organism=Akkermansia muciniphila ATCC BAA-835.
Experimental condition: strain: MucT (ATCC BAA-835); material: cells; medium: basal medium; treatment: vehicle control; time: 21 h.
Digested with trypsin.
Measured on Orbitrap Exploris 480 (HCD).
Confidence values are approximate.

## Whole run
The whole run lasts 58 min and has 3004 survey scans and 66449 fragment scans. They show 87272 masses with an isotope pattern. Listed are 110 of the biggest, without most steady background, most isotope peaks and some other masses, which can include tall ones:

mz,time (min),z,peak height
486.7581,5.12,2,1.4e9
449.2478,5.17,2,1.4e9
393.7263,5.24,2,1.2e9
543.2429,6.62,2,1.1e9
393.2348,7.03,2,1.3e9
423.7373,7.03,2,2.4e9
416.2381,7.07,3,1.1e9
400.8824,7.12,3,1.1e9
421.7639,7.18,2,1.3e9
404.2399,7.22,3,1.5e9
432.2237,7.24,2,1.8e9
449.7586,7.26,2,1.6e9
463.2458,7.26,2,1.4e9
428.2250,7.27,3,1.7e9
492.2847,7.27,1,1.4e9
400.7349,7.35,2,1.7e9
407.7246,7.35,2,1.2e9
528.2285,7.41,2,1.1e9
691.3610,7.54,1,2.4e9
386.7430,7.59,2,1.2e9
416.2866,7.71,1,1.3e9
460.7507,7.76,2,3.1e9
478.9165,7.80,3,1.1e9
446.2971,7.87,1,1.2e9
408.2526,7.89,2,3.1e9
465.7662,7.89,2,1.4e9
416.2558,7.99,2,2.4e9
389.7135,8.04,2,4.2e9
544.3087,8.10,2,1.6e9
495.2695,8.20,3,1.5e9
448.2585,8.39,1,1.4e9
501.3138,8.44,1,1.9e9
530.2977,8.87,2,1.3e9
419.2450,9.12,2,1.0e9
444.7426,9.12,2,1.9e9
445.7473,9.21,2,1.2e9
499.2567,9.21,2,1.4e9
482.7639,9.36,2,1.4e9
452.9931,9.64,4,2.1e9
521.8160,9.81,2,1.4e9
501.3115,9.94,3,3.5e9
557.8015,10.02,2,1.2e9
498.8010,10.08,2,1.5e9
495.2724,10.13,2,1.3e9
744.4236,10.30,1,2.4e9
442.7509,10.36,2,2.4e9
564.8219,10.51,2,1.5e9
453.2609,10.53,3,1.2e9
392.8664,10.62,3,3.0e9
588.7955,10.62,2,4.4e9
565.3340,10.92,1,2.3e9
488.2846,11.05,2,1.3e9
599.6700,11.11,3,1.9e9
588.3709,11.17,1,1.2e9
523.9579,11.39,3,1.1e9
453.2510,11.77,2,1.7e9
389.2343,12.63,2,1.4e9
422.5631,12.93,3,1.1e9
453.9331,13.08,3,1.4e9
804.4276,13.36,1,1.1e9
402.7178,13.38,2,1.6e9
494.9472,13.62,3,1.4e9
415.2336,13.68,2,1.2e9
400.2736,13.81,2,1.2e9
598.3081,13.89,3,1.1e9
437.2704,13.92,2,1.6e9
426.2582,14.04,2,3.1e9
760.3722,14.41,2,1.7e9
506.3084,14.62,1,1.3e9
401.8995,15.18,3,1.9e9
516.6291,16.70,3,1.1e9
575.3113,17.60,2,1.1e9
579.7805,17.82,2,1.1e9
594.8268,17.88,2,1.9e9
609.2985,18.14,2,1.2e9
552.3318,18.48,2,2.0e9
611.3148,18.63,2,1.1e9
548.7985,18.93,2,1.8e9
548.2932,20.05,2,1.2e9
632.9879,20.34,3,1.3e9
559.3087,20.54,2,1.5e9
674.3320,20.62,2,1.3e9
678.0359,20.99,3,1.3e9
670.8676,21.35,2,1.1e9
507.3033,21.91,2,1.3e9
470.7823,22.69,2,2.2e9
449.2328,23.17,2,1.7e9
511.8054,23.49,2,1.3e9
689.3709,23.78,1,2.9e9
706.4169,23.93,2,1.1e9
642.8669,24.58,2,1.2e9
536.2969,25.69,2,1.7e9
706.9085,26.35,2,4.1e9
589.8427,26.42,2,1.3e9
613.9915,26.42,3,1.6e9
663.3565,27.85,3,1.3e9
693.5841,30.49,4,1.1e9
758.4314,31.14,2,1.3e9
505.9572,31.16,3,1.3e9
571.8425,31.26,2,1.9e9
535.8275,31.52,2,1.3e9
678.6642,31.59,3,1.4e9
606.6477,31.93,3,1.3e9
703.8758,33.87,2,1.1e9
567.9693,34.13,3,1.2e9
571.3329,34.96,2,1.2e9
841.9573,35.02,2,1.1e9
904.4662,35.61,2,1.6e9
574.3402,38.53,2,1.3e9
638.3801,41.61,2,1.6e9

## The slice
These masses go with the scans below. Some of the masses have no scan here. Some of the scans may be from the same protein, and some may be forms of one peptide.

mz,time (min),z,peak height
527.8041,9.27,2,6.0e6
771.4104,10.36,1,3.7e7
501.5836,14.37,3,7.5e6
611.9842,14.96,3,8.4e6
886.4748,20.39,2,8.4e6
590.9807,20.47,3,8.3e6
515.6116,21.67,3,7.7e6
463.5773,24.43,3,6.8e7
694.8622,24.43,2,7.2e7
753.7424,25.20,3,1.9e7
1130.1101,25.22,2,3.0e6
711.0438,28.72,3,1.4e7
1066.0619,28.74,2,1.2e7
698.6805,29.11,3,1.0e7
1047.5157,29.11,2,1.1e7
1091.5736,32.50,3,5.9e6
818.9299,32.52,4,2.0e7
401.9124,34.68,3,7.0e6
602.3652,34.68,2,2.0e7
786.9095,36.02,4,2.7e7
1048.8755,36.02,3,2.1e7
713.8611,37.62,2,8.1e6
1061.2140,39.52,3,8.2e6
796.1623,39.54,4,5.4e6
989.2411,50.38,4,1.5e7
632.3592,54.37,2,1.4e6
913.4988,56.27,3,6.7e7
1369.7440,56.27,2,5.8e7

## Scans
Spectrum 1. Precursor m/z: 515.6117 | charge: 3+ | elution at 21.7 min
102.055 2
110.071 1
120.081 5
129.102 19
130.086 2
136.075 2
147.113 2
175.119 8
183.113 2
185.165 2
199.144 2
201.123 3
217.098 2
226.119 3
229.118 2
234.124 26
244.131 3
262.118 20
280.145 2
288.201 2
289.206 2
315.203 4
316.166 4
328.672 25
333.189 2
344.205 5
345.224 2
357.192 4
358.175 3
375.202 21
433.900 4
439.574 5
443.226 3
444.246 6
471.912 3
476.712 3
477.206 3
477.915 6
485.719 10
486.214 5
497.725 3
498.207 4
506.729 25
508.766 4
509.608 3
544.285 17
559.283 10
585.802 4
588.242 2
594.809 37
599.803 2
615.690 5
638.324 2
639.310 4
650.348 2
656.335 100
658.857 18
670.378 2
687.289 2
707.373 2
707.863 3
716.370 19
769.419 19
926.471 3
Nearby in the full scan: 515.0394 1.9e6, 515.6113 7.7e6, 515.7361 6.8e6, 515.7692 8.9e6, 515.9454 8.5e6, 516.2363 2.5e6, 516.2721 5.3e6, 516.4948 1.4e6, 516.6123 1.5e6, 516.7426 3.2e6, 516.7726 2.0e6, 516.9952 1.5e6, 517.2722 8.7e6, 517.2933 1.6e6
Fragment assignments:
175.119 → y1 +R
344.205 → y5++
444.246 → y7++ +AE
508.766 → y8++ +E
544.285 → y9++ +A
594.809 → y10++ +T
658.857 → y11++ +K
439.574 → y11+++
716.370 → y12++ +D
477.915 → y12+++
229.118 → b2 +LD
670.378 → y5-NH3
585.802 → y10-H2O++
650.348 → y11-NH3++
707.863 → y12-NH3++
201.123 → a2
509.608 → precursor-H2O+++
357.192 → GWL internal
102.055 → imm E
Candidate: LDKTAEAEGWLRR
Est. probability: 99%
From: Glucose-6-phosphate isomerase (pgi, B2UNS2)
Probable second peptide in the scan: NFLPPESAR, 2+, precursor 515.77. Ions: b2 262.118, y3 333.189, b3 375.202, y5 559.283, y6 656.335, y7 769.419

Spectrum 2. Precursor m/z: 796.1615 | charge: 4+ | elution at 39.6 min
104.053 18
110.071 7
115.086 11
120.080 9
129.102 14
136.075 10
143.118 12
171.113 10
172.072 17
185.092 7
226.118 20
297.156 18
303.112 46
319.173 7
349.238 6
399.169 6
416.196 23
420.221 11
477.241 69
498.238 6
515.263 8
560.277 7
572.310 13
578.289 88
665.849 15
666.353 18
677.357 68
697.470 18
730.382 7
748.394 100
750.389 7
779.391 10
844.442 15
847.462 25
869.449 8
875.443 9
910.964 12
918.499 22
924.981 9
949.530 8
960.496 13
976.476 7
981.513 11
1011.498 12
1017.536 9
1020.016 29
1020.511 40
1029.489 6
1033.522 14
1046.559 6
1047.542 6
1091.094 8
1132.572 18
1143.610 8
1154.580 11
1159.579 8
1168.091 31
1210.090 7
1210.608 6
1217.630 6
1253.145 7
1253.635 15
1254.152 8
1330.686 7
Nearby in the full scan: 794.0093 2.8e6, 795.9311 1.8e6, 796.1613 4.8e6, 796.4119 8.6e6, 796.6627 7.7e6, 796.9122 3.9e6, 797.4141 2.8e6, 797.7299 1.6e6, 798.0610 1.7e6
Fragment assignments:
319.173 → y3 +GSR
420.221 → y4 +T
477.241 → y5 +G
578.289 → y6 +T
677.357 → y7 +V
748.394 → y8 +A
847.462 → y9 +V
918.499 → y10 +A
1046.559 → y11 +Q
1143.610 → y12 +P
572.310 → y12++
172.072 → b2 +NG
303.112 → b3 +M
416.196 → b4 +L
515.263 → b5 +V
910.964 → b16++
1020.016 → b18++ +FA
1132.572 → b20++ +PQ
1168.091 → b21++ +A
1217.630 → b22++ +V
1253.145 → b23++ +A
560.277 → y6-H2O
730.382 → y8-H2O
399.169 → b4-NH3
498.238 → b5-NH3
1011.498 → b18-NH3++
1159.579 → b21-NH3++
143.118 → VA-CO internal
171.113 → VA internal
226.118 → PQ internal
297.156 → APQ internal
104.053 → imm M
120.080 → imm F
1020.511 → b18++ iso1
Candidate: NGMLVAQDFFRKNGLEFAPQAVAVTGTGSR
Est. probability: 99%
From: Glucose-6-phosphate isomerase (pgi, B2UNS2)

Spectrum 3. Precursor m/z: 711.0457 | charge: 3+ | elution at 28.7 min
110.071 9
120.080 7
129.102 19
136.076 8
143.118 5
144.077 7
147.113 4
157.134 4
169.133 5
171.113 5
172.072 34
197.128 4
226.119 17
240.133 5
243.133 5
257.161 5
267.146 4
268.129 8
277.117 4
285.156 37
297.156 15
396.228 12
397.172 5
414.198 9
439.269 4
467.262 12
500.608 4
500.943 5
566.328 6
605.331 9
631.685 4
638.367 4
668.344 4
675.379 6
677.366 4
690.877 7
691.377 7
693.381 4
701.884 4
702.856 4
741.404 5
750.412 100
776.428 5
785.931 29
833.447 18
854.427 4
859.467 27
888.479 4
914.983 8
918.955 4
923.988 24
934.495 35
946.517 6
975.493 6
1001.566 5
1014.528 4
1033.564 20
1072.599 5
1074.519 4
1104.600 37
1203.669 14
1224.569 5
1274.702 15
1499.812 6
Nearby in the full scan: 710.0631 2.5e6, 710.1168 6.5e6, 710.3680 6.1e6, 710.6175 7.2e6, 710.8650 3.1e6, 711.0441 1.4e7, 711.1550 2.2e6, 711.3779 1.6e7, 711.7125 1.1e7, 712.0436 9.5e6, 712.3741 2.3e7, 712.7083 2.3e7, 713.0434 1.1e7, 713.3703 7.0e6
Fragment assignments:
147.113 → y1 +K
675.379 → y6
776.428 → y7 +T
833.447 → y8 +G
934.495 → y9 +T
1033.564 → y10 +V
1104.600 → y11 +A
1203.669 → y12 +V
1274.702 → y13 +A
701.884 → y14++ +Q
1499.812 → y15 +P
750.412 → y15++
785.931 → y16++ +A
859.467 → y17++ +F
923.988 → y18++ +E
172.072 → b2 +NG
285.156 → b3 +L
414.198 → b4 +E
129.102 → y1-H2O
741.404 → y15-H2O++
914.983 → y18-H2O++
267.146 → b3-H2O
268.129 → b3-NH3
397.172 → b4-NH3
144.077 → a2
257.161 → a3
143.118 → GL-CO internal
171.113 → GL internal
226.119 → PQ internal
243.133 → LE internal
277.117 → EF internal
297.156 → APQ internal
467.262 → PQAVA internal
566.328 → PQAVAV internal
120.080 → imm F
Candidate: NGLEFAPQAVAVTGTGSRLDK
Est. probability: 99%
From: Glucose-6-phosphate isomerase (pgi, B2UNS2)

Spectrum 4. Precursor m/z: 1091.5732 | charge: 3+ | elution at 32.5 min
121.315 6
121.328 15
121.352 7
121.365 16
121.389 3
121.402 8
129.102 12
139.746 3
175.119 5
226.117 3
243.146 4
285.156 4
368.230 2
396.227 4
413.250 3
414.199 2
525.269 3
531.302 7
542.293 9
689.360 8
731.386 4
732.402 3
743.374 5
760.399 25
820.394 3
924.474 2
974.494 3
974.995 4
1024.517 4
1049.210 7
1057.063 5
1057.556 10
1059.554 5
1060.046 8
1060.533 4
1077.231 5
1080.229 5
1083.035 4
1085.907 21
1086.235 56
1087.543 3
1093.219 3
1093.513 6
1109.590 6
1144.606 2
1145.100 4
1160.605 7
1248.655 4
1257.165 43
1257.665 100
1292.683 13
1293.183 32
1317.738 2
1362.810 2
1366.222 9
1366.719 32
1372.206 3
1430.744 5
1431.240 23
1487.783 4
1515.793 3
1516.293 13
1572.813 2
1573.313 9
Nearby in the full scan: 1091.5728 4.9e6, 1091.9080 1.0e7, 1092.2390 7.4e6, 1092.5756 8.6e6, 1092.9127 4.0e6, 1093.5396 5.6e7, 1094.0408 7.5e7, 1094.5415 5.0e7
Fragment assignments:
175.119 → y1 +R
531.302 → y4 +GWL
731.386 → y6 +AE
1160.605 → y10
974.494 → y18++
1059.554 → y20++ +AV
1144.606 → y22++ +AV
1257.165 → y24++ +PQ
1292.683 → y25++ +A
1366.222 → y26++ +F
1430.744 → y27++ +E
1515.793 → y29++ +GL
1572.813 → y30++ +N
243.146 → b2 +KN
413.250 → b4 +GL
542.293 → b5 +E
689.360 → b6 +F
760.399 → b7 +A
1057.063 → b21++
1248.655 → y24-NH3++
226.117 → b2-NH3
396.227 → b4-NH3
525.269 → b5-NH3
743.374 → b7-NH3
732.402 → a7
1085.907 → precursor-NH3+++
285.156 → NGL internal
414.199 → NGLE internal
974.995 → y18++ iso1
1057.556 → b21++ iso1
1086.235 → precursor-NH3+++ iso1
1145.100 → y22++ iso1
1257.665 → y24++ iso1
1293.183 → y25++ iso1
Candidate: KNGLEFAPQAVAVTGTGSRLDKTAEAEGWLR
Est. probability: 90%
From: Glucose-6-phosphate isomerase (pgi, B2UNS2)

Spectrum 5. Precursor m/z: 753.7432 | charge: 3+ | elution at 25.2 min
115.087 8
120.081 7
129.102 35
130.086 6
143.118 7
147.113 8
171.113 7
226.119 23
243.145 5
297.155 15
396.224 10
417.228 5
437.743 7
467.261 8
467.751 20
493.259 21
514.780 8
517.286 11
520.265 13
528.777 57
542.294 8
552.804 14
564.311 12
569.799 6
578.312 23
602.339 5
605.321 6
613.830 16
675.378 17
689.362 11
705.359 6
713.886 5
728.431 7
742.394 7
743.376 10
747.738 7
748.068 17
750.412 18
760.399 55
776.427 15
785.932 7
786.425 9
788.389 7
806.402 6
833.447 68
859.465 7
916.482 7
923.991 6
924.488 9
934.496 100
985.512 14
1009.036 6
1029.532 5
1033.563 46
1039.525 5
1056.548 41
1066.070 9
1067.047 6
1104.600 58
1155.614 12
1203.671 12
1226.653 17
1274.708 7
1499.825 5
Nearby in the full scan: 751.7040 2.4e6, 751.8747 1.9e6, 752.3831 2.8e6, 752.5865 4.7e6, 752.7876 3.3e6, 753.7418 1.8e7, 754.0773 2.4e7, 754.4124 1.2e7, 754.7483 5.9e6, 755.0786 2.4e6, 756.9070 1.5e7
Against scan 3, the neutral mass is about 128.09 Da heavier. Shared peaks include that scan's y11, y12, y13, y15, y15++, y16++, y17++ and y18++. Moved by the same mass: scan 3's b4 to 542.294 (b5 here).
Fragment assignments:
147.113 → y1 +K
675.378 → y6
776.427 → y7 +T
833.447 → y8 +G
417.228 → y8++
934.496 → y9 +T
467.751 → y9++
1033.563 → y10 +V
517.286 → y10++
1104.600 → y11 +A
552.804 → y11++
1203.671 → y12 +V
602.339 → y12++
1274.708 → y13 +A
1499.825 → y15 +PQ
750.412 → y15++
785.932 → y16++ +A
859.465 → y17++ +F
923.991 → y18++ +E
1009.036 → y20++ +GL
1066.070 → y21++ +N
243.145 → b2 +KN
542.294 → b5 +GLE
689.362 → b6 +F
760.399 → b7 +A
985.512 → b9 +PQ
493.259 → b9++
1056.548 → b10 +A
528.777 → b10++
1155.614 → b11 +V
578.312 → b11++
1226.653 → b12 +A
613.830 → b12++
713.886 → b14++ +VT
742.394 → b15++ +G
129.102 → y1-H2O
130.086 → y1-NH3
916.482 → y9-H2O
226.119 → b2-NH3
396.224 → b4-NH3
743.376 → b7-NH3
1039.525 → b10-NH3
520.265 → b10-NH3++
569.799 → b11-NH3++
605.321 → b12-NH3++
747.738 → precursor-H2O+++
748.068 → precursor-NH3+++
143.118 → GL-CO internal
171.113 → GL internal
297.155 → APQ internal
467.261 → PQAVA internal
120.081 → imm F
924.488 → y18++ iso1
Candidate: KNGLEFAPQAVAVTGTGSRLDK
Est. probability: 99%
From: Glucose-6-phosphate isomerase (pgi, B2UNS2)

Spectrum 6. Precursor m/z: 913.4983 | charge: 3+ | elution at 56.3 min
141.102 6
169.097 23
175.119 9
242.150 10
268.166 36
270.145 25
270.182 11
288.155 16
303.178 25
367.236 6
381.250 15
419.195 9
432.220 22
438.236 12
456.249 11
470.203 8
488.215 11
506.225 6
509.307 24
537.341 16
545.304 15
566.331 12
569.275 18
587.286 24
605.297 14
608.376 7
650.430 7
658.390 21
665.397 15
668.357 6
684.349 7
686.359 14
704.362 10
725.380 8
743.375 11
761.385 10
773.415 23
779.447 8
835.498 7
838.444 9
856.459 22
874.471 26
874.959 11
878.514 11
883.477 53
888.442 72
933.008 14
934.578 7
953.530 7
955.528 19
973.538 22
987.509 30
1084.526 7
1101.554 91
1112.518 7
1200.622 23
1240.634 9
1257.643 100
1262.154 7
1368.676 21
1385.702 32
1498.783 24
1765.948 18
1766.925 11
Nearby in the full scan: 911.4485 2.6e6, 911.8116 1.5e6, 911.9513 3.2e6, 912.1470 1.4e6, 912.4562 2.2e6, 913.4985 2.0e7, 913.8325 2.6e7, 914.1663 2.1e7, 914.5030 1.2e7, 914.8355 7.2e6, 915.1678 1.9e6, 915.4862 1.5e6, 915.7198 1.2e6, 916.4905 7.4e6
Fragment assignments:
175.119 → y1 +R
303.178 → y3 +GA
432.220 → y4 +E
545.304 → y5 +L
658.390 → y6 +L
773.415 → y7 +D
888.442 → y8 +D
987.509 → y9 +V
1101.554 → y10 +N
1200.622 → y11 +V
1257.643 → y12 +G
1385.702 → y13 +Q
1498.783 → y14 +L
1765.948 → y17 +PAV
883.477 → y17++
933.008 → y18++ +V
288.155 → b3 +TSV
419.195 → b4 +M
506.225 → b5 +S
605.297 → b6 +V
704.362 → b7 +V
761.385 → b8 +G
874.471 → b9 +L
973.538 → b10 +V
1084.526 → y10-NH3
1368.676 → y13-NH3
684.349 → y13-H2O++
874.959 → y17-NH3++
270.145 → b3-H2O
488.215 → b5-H2O
587.286 → b6-H2O
686.359 → b7-H2O
743.375 → b8-H2O
856.459 → b9-H2O
955.528 → b10-H2O
141.102 → PA-CO internal
169.097 → PA internal
242.150 → LQ internal
268.166 → VPA internal
270.182 → VGL internal
367.236 → GLVP internal
381.250 → LVPA internal
509.307 → PAVLQ internal
566.331 → PAVLQG internal
Candidate: TSVMSVVGLVPAVLQGVNVDDLLEGAR
Est. probability: 99%
From: Glucose-6-phosphate isomerase (pgi, B2UNS2)

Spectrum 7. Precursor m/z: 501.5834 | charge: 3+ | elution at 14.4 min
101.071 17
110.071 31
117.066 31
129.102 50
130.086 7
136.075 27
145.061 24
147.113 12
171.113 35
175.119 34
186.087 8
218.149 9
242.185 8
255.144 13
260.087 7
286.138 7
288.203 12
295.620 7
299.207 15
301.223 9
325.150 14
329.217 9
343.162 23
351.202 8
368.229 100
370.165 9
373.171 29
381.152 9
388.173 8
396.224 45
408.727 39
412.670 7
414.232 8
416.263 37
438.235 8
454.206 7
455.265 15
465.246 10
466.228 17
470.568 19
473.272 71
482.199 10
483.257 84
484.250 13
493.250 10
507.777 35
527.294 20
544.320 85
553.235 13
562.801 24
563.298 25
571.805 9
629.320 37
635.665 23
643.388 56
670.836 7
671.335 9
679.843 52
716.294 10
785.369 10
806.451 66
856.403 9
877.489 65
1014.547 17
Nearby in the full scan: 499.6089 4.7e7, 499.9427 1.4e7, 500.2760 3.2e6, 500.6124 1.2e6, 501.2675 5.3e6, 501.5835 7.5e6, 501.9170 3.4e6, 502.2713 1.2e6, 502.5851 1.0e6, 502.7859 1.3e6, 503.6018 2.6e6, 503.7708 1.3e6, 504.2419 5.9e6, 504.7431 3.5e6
Fragment assignments:
175.119 → y1 +R
288.203 → y2 +L
416.263 → y3 +Q
544.320 → y4 +Q
643.388 → y5 +V
806.451 → y6 +Y
877.489 → y7 +A
1014.547 → y8 +H
507.777 → y8++
571.805 → y9++ +Q
629.320 → y10++ +D
679.843 → y11++ +T
145.061 → b2 +GS
527.294 → y4-NH3
563.298 → y9-NH3++
670.836 → y11-H2O++
671.335 → y11-NH3++
117.066 → a2
381.152 → DQH internal
482.199 → TDQH internal
101.071 → imm Q
110.071 → imm H
136.075 → imm Y
Candidate: GSTDQHAYVQQLR
Est. probability: 99%
From: Glucose-6-phosphate isomerase (pgi, B2UNS2)

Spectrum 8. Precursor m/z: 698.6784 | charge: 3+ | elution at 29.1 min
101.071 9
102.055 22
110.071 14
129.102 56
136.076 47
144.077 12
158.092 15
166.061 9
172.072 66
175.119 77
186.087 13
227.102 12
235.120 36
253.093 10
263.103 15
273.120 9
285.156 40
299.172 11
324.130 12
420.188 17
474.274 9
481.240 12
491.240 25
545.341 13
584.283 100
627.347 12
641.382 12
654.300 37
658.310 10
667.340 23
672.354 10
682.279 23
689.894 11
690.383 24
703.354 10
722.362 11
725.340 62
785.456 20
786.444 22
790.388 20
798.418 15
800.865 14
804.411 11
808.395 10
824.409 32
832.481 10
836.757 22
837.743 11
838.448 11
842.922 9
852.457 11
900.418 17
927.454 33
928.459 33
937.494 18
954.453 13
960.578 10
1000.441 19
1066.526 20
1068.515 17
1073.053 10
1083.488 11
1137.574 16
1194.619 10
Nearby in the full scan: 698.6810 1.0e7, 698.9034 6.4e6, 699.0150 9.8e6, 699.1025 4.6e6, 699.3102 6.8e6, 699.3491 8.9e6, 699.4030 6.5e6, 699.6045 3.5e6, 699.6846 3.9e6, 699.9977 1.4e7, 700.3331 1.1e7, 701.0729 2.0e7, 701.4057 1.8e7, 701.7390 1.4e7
Fragment assignments:
481.240 → y4
667.340 → y6 +SV
1068.515 → y10
627.347 → b5
798.418 → b7 +GN
927.454 → b8 +E
129.102 → y1-H2O
725.340 → y14-H2O++
101.071 → imm Q
102.055 → imm E
136.076 → imm Y
928.459 → b8 iso1
Candidate: RLDLEGNEVCQGISVYGNK
Est. probability: 90%
From: Glucose-6-phosphate isomerase (pgi, B2UNS2)

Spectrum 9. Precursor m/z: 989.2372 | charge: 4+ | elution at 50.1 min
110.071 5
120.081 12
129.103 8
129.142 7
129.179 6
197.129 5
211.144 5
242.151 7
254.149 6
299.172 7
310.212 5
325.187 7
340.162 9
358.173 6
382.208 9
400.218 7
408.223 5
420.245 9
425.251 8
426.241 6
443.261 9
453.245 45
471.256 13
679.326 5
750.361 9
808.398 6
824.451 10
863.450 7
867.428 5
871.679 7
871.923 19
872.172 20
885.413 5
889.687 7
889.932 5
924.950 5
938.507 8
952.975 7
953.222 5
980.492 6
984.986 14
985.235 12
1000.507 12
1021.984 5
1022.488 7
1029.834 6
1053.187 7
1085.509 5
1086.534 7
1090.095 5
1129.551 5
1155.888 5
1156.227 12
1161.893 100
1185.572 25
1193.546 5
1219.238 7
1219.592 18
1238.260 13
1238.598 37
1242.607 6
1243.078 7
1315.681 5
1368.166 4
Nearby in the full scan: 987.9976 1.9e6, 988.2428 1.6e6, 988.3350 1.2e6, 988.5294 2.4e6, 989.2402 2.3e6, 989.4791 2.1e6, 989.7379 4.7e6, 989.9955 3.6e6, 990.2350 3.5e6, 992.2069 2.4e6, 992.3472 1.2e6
Fragment assignments:
420.245 → y4
679.326 → y7 +SGD
340.162 → y7++
750.361 → y8 +A
863.450 → y9 +I
1000.507 → y10 +H
1315.681 → y13 +CLV
808.398 → y15++ +YH
1086.534 → y31+++
1129.551 → y32+++ +E
1161.893 → y33+++ +P
1185.572 → y34+++ +A
1238.260 → y36+++ +GT
242.151 → b3 +GAL
299.172 → b4 +G
400.218 → b5 +T
471.256 → b6 +A
129.103 → y1-H2O
382.208 → b5-H2O
453.245 → b6-H2O
1242.607 → b25-H2O++
1243.078 → b25-NH3++
443.261 → a6
984.986 → precursor-NH3++++
110.071 → imm H
985.235 → precursor-NH3++++ iso1
1238.598 → y36+++ iso1
Candidate: GALGTAPETAAQMAARLDADQEAVYHCLVHIASGDSSVK
Est. probability: 90%
From: Glucose-6-phosphate isomerase (pgi, B2UNS2)

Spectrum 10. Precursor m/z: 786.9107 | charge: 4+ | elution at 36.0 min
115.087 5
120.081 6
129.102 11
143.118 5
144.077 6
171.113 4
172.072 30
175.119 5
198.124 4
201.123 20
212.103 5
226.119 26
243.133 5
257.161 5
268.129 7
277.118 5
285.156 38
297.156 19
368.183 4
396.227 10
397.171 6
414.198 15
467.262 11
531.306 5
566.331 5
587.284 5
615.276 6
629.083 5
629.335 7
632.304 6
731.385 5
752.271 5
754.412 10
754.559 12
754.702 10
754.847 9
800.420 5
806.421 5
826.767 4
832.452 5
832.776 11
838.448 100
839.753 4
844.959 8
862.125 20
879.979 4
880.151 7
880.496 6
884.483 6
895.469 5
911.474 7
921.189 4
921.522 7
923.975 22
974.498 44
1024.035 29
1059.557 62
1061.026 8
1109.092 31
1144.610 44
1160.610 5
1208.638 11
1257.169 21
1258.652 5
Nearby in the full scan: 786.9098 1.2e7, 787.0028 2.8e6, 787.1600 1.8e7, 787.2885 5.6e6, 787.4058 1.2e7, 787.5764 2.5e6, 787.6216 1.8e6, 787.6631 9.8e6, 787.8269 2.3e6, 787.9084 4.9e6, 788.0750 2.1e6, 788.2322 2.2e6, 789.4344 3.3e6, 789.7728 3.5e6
Against scan 4, the neutral mass is about 128.08 Da lighter. The peaks in common include scan 4's y1, y4, y6, y10, y18++, y20++, y22++ and y24++. Shifted by that mass: scan 4's b5 to 414.198 (b4 here), b7 to 632.304 (b6 here).
Fragment assignments:
175.119 → y1 +R
531.306 → y4 +GWL
731.385 → y6 +AE
1160.610 → y10
895.469 → y16++
923.975 → y17++ +G
974.498 → y18++ +T
1024.035 → y19++ +V
1059.557 → y20++ +A
1109.092 → y21++ +V
1144.610 → y22++ +A
1208.638 → y23++ +Q
1257.169 → y24++ +P
838.448 → y24+++
862.125 → y25+++ +A
172.072 → b2 +NG
285.156 → b3 +L
414.198 → b4 +E
632.304 → b6 +FA
268.129 → b3-NH3
397.171 → b4-NH3
615.276 → b6-NH3
144.077 → a2
257.161 → a3
143.118 → GL-CO internal
171.113 → GL internal
198.124 → PQ-CO internal
201.123 → VT internal
226.119 → PQ internal
243.133 → LE internal
277.118 → EF internal
297.156 → APQ internal
396.227 → PQAV internal
467.262 → PQAVA internal
566.331 → PQAVAV internal
120.081 → imm F
Candidate: NGLEFAPQAVAVTGTGSRLDKTAEAEGWLR
Est. probability: 99%
From: Glucose-6-phosphate isomerase (pgi, B2UNS2)

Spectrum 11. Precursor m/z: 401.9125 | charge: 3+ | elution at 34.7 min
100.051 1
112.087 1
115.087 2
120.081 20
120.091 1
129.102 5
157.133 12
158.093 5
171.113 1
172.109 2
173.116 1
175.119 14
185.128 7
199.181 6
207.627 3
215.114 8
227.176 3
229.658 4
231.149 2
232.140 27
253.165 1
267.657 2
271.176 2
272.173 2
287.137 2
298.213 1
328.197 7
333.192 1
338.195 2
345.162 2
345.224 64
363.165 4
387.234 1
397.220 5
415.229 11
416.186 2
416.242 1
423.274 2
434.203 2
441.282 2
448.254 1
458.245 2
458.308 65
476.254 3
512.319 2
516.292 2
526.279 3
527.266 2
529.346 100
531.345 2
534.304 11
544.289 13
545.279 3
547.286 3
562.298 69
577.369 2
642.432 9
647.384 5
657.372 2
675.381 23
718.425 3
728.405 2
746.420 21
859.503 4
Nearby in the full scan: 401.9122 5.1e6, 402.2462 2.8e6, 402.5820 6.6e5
Fragment assignments:
175.119 → y1 +R
232.140 → y2 +G
345.224 → y3 +L
173.116 → y3++
458.308 → y4 +L
229.658 → y4++
529.346 → y5 +A
642.432 → y6 +L
271.176 → b3 +KAA
328.197 → b4 +G
415.229 → b5 +S
562.298 → b6 +F
675.381 → b7 +L
338.195 → b7++
746.420 → b8 +A
859.503 → b9 +L
158.093 → y1-NH3
215.114 → y2-NH3
441.282 → y4-NH3
512.319 → y5-NH3
253.165 → b3-H2O
397.220 → b5-H2O
544.289 → b6-H2O
657.372 → b7-H2O
728.405 → b8-H2O
387.234 → a5
534.304 → a6
647.384 → a7
718.425 → a8
157.133 → LA-CO internal
171.113 → LG internal
185.128 → LA internal
199.181 → LL-CO internal
227.176 → LL internal
287.137 → AAGS internal
298.213 → LAL internal
363.165 → AGSF internal
112.087 → imm R-NH3
120.081 → imm F
Candidate: KAAGSFLALLGR
Est. probability: 99%
From: Glucose-6-phosphate isomerase (pgi, B2UNS2)

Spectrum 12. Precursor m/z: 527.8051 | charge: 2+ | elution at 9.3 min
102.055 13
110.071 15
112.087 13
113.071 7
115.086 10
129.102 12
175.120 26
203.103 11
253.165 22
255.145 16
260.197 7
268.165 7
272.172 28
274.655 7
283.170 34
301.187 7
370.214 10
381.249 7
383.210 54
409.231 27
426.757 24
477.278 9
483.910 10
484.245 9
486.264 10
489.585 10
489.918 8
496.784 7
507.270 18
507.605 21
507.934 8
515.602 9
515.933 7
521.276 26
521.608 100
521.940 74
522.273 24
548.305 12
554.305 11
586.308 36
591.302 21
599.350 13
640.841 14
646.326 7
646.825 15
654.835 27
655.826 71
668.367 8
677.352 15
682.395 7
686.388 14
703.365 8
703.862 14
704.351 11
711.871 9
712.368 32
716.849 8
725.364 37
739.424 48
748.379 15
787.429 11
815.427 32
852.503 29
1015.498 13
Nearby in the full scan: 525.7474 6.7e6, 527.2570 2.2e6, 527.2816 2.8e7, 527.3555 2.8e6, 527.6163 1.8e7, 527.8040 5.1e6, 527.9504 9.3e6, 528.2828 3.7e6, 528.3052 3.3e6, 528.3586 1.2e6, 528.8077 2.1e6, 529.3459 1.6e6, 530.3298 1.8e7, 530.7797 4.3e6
Fragment assignments:
175.120 → y1 +R
554.305 → y4 +ELH
682.395 → y5 +K
739.424 → y6 +G
370.214 → y6++
852.503 → y7 +I
426.757 → y7++
477.278 → y8++ +T
203.103 → b2 +TT
102.055 → imm E
110.071 → imm H
112.087 → imm R-NH3
Candidate: TTIGKELHR
Est. probability: 99%
From: Shikimate kinase (aroK, B2UMG4)
Probable second peptide in the scan: IRESLSEAERHPR, 3+, precursor 527.28. Ions: y2 272.172, y3 409.231, b4 486.264, b5 599.350, b6 686.388, b7 815.427

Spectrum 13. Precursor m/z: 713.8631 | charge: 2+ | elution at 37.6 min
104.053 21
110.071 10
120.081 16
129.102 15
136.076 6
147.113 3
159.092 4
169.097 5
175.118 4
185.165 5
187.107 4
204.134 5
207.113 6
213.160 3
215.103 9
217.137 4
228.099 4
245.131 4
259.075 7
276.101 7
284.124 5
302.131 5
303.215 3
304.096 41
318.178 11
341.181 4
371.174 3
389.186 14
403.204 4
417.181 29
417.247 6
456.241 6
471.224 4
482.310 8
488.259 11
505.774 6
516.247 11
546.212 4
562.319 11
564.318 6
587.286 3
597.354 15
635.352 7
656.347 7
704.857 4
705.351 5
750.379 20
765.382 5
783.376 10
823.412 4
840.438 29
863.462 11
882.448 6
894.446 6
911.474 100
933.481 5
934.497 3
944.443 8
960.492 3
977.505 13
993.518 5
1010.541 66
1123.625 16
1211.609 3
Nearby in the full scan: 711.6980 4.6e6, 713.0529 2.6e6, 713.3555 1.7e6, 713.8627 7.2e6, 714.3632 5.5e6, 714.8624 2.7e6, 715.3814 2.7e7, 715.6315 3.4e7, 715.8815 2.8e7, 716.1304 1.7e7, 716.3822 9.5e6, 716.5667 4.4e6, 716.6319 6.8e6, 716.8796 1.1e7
Fragment assignments:
147.113 → y1 +K
303.215 → y2 +R
597.354 → y4 +FF
840.438 → y6 +QD
911.474 → y7 +A
456.241 → y7++
1010.541 → y8 +V
505.774 → y8++
1123.625 → y9 +L
562.319 → y9++
656.347 → y11++ +GM
304.096 → b3 +N[+0.9840]GM
417.181 → b4 +L
516.247 → b5 +V
587.286 → b6 +A
129.102 → y1-H2O
823.412 → y6-NH3
894.446 → y7-NH3
993.518 → y8-NH3
276.101 → a3
389.186 → a4
704.857 → precursor-H2O++
705.351 → precursor-NH3++
185.165 → LV-CO internal
213.160 → LV internal
217.137 → ML-CO internal
245.131 → ML internal
104.053 → imm M
120.081 → imm F
Candidate: N[+0.9840]GMLVAQDFFRK
Est. probability: 99%
From: Glucose-6-phosphate isomerase (pgi, B2UNS2)

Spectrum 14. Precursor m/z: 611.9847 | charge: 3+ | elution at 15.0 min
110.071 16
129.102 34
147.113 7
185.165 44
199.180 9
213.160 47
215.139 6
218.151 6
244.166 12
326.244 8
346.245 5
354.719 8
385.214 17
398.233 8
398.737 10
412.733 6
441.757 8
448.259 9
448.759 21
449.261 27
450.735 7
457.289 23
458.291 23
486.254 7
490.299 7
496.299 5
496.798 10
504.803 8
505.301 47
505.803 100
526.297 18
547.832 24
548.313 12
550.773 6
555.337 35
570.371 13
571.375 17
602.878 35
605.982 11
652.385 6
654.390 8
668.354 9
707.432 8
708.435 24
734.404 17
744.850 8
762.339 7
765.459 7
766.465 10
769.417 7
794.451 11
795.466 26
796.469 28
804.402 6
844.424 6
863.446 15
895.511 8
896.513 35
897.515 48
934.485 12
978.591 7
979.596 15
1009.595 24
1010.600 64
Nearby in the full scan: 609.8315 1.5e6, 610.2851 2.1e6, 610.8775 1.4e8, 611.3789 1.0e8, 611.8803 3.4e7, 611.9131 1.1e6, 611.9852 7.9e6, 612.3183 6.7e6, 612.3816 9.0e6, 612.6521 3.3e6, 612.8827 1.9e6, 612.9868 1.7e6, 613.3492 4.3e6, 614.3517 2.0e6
Fragment assignments: none made
Candidate: unknown
Some peaks fit a peptide that may have been co-isolated: LVLTSHLGRPK, 2+, precursor 610.88. Ions: y1 147.113, b2 213.160, y2 244.166, b3 326.244, y4 457.289, y5 570.371, y6 707.432, y8 895.511

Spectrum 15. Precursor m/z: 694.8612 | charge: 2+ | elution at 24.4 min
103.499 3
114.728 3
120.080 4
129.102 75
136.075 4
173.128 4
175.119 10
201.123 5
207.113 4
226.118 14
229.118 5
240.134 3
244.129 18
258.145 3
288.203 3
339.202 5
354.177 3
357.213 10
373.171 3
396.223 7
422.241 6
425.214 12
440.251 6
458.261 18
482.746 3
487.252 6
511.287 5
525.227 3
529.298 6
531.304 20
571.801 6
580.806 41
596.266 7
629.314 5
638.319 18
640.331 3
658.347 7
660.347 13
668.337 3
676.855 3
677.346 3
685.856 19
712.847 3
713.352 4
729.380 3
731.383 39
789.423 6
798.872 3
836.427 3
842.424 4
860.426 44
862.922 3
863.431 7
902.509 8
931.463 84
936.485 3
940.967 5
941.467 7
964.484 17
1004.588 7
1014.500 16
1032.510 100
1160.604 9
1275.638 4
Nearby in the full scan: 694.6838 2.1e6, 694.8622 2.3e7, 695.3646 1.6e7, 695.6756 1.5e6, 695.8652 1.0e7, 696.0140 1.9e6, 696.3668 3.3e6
Relative to scan 1, the neutral mass is about 156.11 Da lighter. The peaks in common include that scan's b2 and y1. Shifted by that mass, divided by the ion's charge: that scan's y11++ to 580.806 (y10++ here), y12++ to 638.319 (y11++ here).
Fragment assignments:
175.119 → y1 +R
288.203 → y2 +L
531.304 → y4 +GW
660.347 → y5 +E
731.383 → y6 +A
860.426 → y7 +E
931.463 → y8 +A
1032.510 → y9 +T
1160.604 → y10 +K
580.806 → y10++
1275.638 → y11 +D
638.319 → y11++
229.118 → b2 +LD
357.213 → b3 +K
458.261 → b4 +T
529.298 → b5 +A
658.347 → b6 +E
729.380 → b7 +A
1014.500 → y9-H2O
571.801 → y10-H2O++
629.314 → y11-H2O++
339.202 → b3-H2O
440.251 → b4-H2O
511.287 → b5-H2O
640.331 → b6-H2O
201.123 → a2
685.856 → precursor-H2O++
244.129 → DK internal
373.171 → TAEA internal
Candidate: LDKTAEAEGWLR
Est. probability: 99%
From: Glucose-6-phosphate isomerase (pgi, B2UNS2)

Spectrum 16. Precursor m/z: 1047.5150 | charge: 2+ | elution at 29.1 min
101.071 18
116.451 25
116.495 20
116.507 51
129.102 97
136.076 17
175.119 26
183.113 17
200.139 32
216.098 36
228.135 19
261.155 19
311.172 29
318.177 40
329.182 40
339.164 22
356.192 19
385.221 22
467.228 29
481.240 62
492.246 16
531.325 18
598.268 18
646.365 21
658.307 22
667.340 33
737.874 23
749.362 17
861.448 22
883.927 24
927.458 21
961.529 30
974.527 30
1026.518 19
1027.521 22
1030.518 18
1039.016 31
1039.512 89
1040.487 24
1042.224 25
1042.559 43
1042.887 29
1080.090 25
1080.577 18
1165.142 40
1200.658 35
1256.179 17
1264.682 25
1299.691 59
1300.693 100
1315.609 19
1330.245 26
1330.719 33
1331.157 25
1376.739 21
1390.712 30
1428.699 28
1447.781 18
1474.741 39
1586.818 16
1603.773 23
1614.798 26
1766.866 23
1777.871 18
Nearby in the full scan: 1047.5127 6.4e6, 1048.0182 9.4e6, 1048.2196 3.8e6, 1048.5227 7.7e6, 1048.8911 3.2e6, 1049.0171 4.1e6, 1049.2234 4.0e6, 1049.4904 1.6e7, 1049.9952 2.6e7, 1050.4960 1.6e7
The same neutral mass as scan 8, in a different charge state and at about the same time. The peaks in common include that scan's b8, y4 and y6.
Fragment assignments:
261.155 → y2 +NK
318.177 → y3 +G
481.240 → y4 +Y
667.340 → y6 +SV
385.221 → b3 +RLD
927.458 → b8
1026.518 → b9 +V
129.102 → y1-H2O
749.362 → b14-NH3++
1039.016 → precursor-NH3++
101.071 → imm Q
136.076 → imm Y
1027.521 → b9 iso1
Candidate: RLDLEGNEVCQGISVYGNK
Est. probability: 90%
From: Glucose-6-phosphate isomerase (pgi, B2UNS2)

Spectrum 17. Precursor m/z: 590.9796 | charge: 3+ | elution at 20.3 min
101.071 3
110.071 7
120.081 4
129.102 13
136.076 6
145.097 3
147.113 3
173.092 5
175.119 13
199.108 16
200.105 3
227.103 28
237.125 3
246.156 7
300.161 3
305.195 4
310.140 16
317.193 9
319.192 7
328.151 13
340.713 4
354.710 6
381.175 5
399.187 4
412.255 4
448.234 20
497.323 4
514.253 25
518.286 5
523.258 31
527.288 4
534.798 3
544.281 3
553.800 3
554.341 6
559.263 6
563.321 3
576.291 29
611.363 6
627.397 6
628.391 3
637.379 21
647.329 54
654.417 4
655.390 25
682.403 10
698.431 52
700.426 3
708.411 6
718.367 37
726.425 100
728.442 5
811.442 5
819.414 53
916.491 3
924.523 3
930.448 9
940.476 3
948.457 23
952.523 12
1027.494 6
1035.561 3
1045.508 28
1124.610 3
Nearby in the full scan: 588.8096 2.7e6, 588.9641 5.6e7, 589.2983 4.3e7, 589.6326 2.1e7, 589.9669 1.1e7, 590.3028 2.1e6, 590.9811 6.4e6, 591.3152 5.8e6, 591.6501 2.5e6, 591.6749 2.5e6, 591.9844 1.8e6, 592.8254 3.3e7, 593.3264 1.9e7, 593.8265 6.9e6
Fragment assignments:
175.119 → y1 +R
246.156 → y2 +A
317.193 → y3 +A
448.234 → y4 +M
576.291 → y5 +Q
647.329 → y6 +A
718.367 → y7 +A
819.414 → y8 +T
948.457 → y9 +E
1045.508 → y10 +P
523.258 → y10++
497.323 → b5
554.341 → b6 +G
655.390 → b7 +T
726.425 → b8 +A
952.523 → b10 +PE
527.288 → b11++ +T
1124.610 → b12 +A
559.263 → y5-NH3
930.448 → y9-H2O
1027.494 → y10-H2O
514.253 → y10-H2O++
120.081 → b2-NH3++
637.379 → b7-H2O
319.192 → b7-H2O++
708.411 → b8-H2O
354.710 → b8-H2O++
1035.561 → b11-H2O
518.286 → b11-H2O++
553.800 → b12-H2O++
627.397 → a7
698.431 → a8
924.523 → a10
145.097 → TA-CO internal
173.092 → TA internal
199.108 → PE-CO internal
200.105 → AQ internal
227.103 → PE internal
310.140 → PET-H2O internal
328.151 → PET internal
399.187 → TAPE internal
101.071 → imm Q
Candidate: VRGALGTAPETAAQMAAR
Est. probability: 99%
From: Glucose-6-phosphate isomerase (pgi, B2UNS2)

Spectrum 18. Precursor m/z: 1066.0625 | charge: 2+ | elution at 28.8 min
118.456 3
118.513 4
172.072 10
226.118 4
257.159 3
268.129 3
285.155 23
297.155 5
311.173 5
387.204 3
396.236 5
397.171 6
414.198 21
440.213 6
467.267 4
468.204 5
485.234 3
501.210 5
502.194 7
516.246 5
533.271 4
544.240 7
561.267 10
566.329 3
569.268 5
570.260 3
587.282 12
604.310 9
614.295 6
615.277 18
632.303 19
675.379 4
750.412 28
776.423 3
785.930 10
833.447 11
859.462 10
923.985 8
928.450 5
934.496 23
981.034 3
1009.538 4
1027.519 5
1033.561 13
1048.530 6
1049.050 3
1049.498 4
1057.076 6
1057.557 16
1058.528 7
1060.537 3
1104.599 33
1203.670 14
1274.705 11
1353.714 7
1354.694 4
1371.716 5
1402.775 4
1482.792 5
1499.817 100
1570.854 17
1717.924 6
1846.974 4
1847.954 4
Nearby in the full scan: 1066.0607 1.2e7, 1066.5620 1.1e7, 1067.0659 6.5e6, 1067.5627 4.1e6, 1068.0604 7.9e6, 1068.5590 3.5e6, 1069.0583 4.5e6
The same neutral mass as scan 3, in a different charge state and at about the same time. The peaks in common include that scan's y11, y12, y13, y15, y15++, y16++, y17++ and y18++.
Fragment assignments:
675.379 → y6
776.423 → y7 +T
833.447 → y8 +G
934.496 → y9 +T
1033.561 → y10 +V
1104.599 → y11 +A
1203.670 → y12 +V
1274.705 → y13 +A
1402.775 → y14 +Q
1499.817 → y15 +P
750.412 → y15++
1570.854 → y16 +A
785.930 → y16++
1717.924 → y17 +F
859.462 → y17++
1846.974 → y18 +E
923.985 → y18++
172.072 → b2 +NG
285.155 → b3 +L
414.198 → b4 +E
561.267 → b5 +F
632.303 → b6 +A
928.450 → b9 +PQA
1027.519 → b10 +V
1482.792 → y15-NH3
268.129 → b3-NH3
397.171 → b4-NH3
544.240 → b5-NH3
614.295 → b6-H2O
615.277 → b6-NH3
257.159 → a3
533.271 → a5
604.310 → a6
226.118 → PQ internal
297.155 → APQ internal
566.329 → PQAVAV internal
Candidate: NGLEFAPQAVAVTGTGSRLDK
Est. probability: 99%
From: Glucose-6-phosphate isomerase (pgi, B2UNS2)

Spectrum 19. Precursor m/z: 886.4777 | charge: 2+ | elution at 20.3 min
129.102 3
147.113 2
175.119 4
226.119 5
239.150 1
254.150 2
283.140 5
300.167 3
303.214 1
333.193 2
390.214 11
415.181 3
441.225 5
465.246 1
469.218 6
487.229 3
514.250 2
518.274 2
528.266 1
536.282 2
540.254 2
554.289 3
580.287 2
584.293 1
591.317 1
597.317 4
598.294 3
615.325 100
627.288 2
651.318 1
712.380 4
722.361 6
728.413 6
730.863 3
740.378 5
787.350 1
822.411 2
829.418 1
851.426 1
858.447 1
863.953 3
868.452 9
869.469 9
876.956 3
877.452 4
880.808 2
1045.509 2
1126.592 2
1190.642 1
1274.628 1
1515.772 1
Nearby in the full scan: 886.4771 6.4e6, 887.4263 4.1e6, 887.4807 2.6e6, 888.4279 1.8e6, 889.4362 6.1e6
Fragment assignments:
175.119 → y1 +R
1045.509 → y10
1274.628 → y13 +GTA
1515.772 → y16 +GAL
300.167 → y3-NH3
514.250 → y10-H2O++
239.150 → b2-NH3
518.274 → b11-H2O++
554.289 → b12-NH3++
876.956 → precursor-H2O++
877.452 → precursor-NH3++
Candidate: VRGALGTAPETAAQMAAR at M+1
Est. probability: 60%
From: Glucose-6-phosphate isomerase (pgi, B2UNS2), if the peptide is right

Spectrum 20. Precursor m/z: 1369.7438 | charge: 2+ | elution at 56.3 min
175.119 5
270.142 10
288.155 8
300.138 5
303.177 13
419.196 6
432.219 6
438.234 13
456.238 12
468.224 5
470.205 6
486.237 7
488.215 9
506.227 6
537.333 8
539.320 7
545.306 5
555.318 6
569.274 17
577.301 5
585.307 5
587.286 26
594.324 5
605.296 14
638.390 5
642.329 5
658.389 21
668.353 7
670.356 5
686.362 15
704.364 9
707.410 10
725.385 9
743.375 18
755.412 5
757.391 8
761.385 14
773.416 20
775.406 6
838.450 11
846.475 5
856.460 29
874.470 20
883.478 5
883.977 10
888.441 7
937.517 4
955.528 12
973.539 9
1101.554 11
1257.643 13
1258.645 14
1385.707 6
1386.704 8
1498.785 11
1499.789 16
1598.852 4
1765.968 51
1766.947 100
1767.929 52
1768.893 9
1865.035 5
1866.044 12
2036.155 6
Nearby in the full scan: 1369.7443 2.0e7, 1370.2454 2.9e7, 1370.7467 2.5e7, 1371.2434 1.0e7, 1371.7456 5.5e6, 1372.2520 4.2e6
The same neutral mass as scan 6, in a different charge state and at about the same time. The peaks in common include scan 6's y6, y7, y8, y10, y12, y13, y14 and y17++.
Fragment assignments:
175.119 → y1 +R
303.177 → y3 +GA
432.219 → y4 +E
545.306 → y5 +L
658.389 → y6 +L
773.416 → y7 +D
888.441 → y8 +D
1101.554 → y10 +NV
1257.643 → y12 +GV
1385.707 → y13 +Q
1498.785 → y14 +L
883.478 → y17++ +PAV
288.155 → b3 +TSV
419.196 → b4 +M
506.227 → b5 +S
605.296 → b6 +V
704.364 → b7 +V
761.385 → b8 +G
874.470 → b9 +L
973.539 → b10 +V
270.142 → b3-H2O
488.215 → b5-H2O
587.286 → b6-H2O
743.375 → b8-H2O
856.460 → b9-H2O
955.528 → b10-H2O
577.301 → a6
846.475 → a9
1258.645 → y12 iso1
1386.704 → y13 iso1
1499.789 → y14 iso1
Candidate: TSVMSVVGLVPAVLQGVNVDDLLEGAR
Est. probability: 99%
From: Glucose-6-phosphate isomerase (pgi, B2UNS2)

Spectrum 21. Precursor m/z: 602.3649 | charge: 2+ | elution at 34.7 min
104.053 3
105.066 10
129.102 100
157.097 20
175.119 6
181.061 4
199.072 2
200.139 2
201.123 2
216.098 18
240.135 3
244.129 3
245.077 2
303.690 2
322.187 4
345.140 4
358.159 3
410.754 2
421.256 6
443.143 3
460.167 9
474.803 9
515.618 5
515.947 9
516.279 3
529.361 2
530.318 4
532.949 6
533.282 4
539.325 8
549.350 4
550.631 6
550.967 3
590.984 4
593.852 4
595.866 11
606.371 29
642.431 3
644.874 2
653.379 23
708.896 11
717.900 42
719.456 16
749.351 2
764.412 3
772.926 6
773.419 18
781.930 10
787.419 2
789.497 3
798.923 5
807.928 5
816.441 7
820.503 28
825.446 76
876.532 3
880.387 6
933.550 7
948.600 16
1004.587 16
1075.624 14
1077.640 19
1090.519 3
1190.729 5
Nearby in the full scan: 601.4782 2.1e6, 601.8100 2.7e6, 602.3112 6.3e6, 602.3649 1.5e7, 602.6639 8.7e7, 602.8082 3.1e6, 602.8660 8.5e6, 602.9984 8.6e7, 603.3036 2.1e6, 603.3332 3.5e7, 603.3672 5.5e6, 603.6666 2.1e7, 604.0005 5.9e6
Fragment assignments:
175.119 → y1 +R
642.431 → y6
789.497 → y7 +F
876.532 → y8 +S
933.550 → y9 +G
1004.587 → y10 +A
1075.624 → y11 +A
200.139 → b2 +KA
593.852 → precursor-NH3++
Candidate: KAAGSFLALLGR
Est. probability: 90%
From: Glucose-6-phosphate isomerase (pgi, B2UNS2)
Probable second peptide in the scan: GVSQEDIEKTLGKVFR, 3+, precursor 602.66. Ions: b2 157.097, b3 244.129, y2 322.187, y3 421.256, y4 549.350, y5 606.371, y6 719.456, y7 820.503, y8 948.600, y9 1077.640, y10 1190.729

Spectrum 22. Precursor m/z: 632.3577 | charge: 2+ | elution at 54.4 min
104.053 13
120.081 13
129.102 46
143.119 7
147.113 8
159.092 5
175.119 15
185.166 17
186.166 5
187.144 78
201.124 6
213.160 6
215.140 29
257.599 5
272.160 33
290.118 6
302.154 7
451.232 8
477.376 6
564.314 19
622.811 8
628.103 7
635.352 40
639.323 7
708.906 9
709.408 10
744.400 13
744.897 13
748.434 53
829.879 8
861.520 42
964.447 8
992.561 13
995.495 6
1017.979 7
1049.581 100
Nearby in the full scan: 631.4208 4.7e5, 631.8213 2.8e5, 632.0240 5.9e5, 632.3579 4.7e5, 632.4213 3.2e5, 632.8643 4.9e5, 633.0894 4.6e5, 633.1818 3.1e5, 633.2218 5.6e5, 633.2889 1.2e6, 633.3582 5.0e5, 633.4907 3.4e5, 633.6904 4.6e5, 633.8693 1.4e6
Fragment assignments:
175.119 → y1 +R
451.232 → y3 +FE
564.314 → y4 +L
635.352 → y5 +A
748.434 → y6 +I
861.520 → y7 +L
992.561 → y8 +M
1049.581 → y9 +G
215.140 → b2 +TL
272.160 → b3 +G
187.144 → a2
302.154 → LGM internal
104.053 → imm M
120.081 → imm F
Candidate: TLGMLIALFER
Est. probability: 90%
From: Glucose-6-phosphate isomerase (pgi, B2UNS2)

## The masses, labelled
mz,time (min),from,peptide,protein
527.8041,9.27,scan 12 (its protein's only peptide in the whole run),TTIGKELHR,aroK (rests on one peptide)
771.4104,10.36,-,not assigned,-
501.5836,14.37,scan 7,GSTDQHAYVQQLR,pgi
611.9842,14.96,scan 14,not assigned,-
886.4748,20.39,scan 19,VRGALGTAPETAAQMAAR at M+1 (uncertain),"pgi, if the peptide is right"
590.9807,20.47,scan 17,VRGALGTAPETAAQMAAR,pgi
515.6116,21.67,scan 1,LDKTAEAEGWLRR,pgi
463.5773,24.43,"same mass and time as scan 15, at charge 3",LDKTAEAEGWLR,pgi
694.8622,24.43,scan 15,LDKTAEAEGWLR,pgi
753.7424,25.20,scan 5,KNGLEFAPQAVAVTGTGSRLDK,pgi
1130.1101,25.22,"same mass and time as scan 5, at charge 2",KNGLEFAPQAVAVTGTGSRLDK,pgi
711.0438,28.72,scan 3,NGLEFAPQAVAVTGTGSRLDK,pgi
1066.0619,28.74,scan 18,NGLEFAPQAVAVTGTGSRLDK,pgi
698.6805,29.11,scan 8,RLDLEGNEVCQGISVYGNK,pgi
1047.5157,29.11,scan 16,RLDLEGNEVCQGISVYGNK,pgi
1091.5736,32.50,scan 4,KNGLEFAPQAVAVTGTGSRLDKTAEAEGWLR,pgi
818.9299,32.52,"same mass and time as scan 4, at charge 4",KNGLEFAPQAVAVTGTGSRLDKTAEAEGWLR,pgi
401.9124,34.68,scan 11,KAAGSFLALLGR,pgi
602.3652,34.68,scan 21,KAAGSFLALLGR,pgi
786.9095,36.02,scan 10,NGLEFAPQAVAVTGTGSRLDKTAEAEGWLR,pgi
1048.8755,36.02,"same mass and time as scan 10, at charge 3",NGLEFAPQAVAVTGTGSRLDKTAEAEGWLR,pgi
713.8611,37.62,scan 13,N[+0.9840]GMLVAQDFFRK,pgi
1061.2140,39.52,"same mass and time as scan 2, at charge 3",NGMLVAQDFFRKNGLEFAPQAVAVTGTGSR,pgi
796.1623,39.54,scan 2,NGMLVAQDFFRKNGLEFAPQAVAVTGTGSR,pgi
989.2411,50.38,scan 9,GALGTAPETAAQMAARLDADQEAVYHCLVHIASGDSSVK,pgi
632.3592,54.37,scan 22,TLGMLIALFER,pgi
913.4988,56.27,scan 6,TSVMSVVGLVPAVLQGVNVDDLLEGAR,pgi
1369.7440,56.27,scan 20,TSVMSVVGLVPAVLQGVNVDDLLEGAR,pgi

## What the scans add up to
- Scans 1, 2, 3, 4, 5, 6, 7, 8, 9, 10, 11, 13, 15, 16, 17, 18, 20, 21 and 22: 15 peptides of Glucose-6-phosphate isomerase (pgi, B2UNS2). These scans cover residues 179-221, 232-258, 320-351, 414-424 and 448-500 of its 515 residues. Scan 19 may belong here too.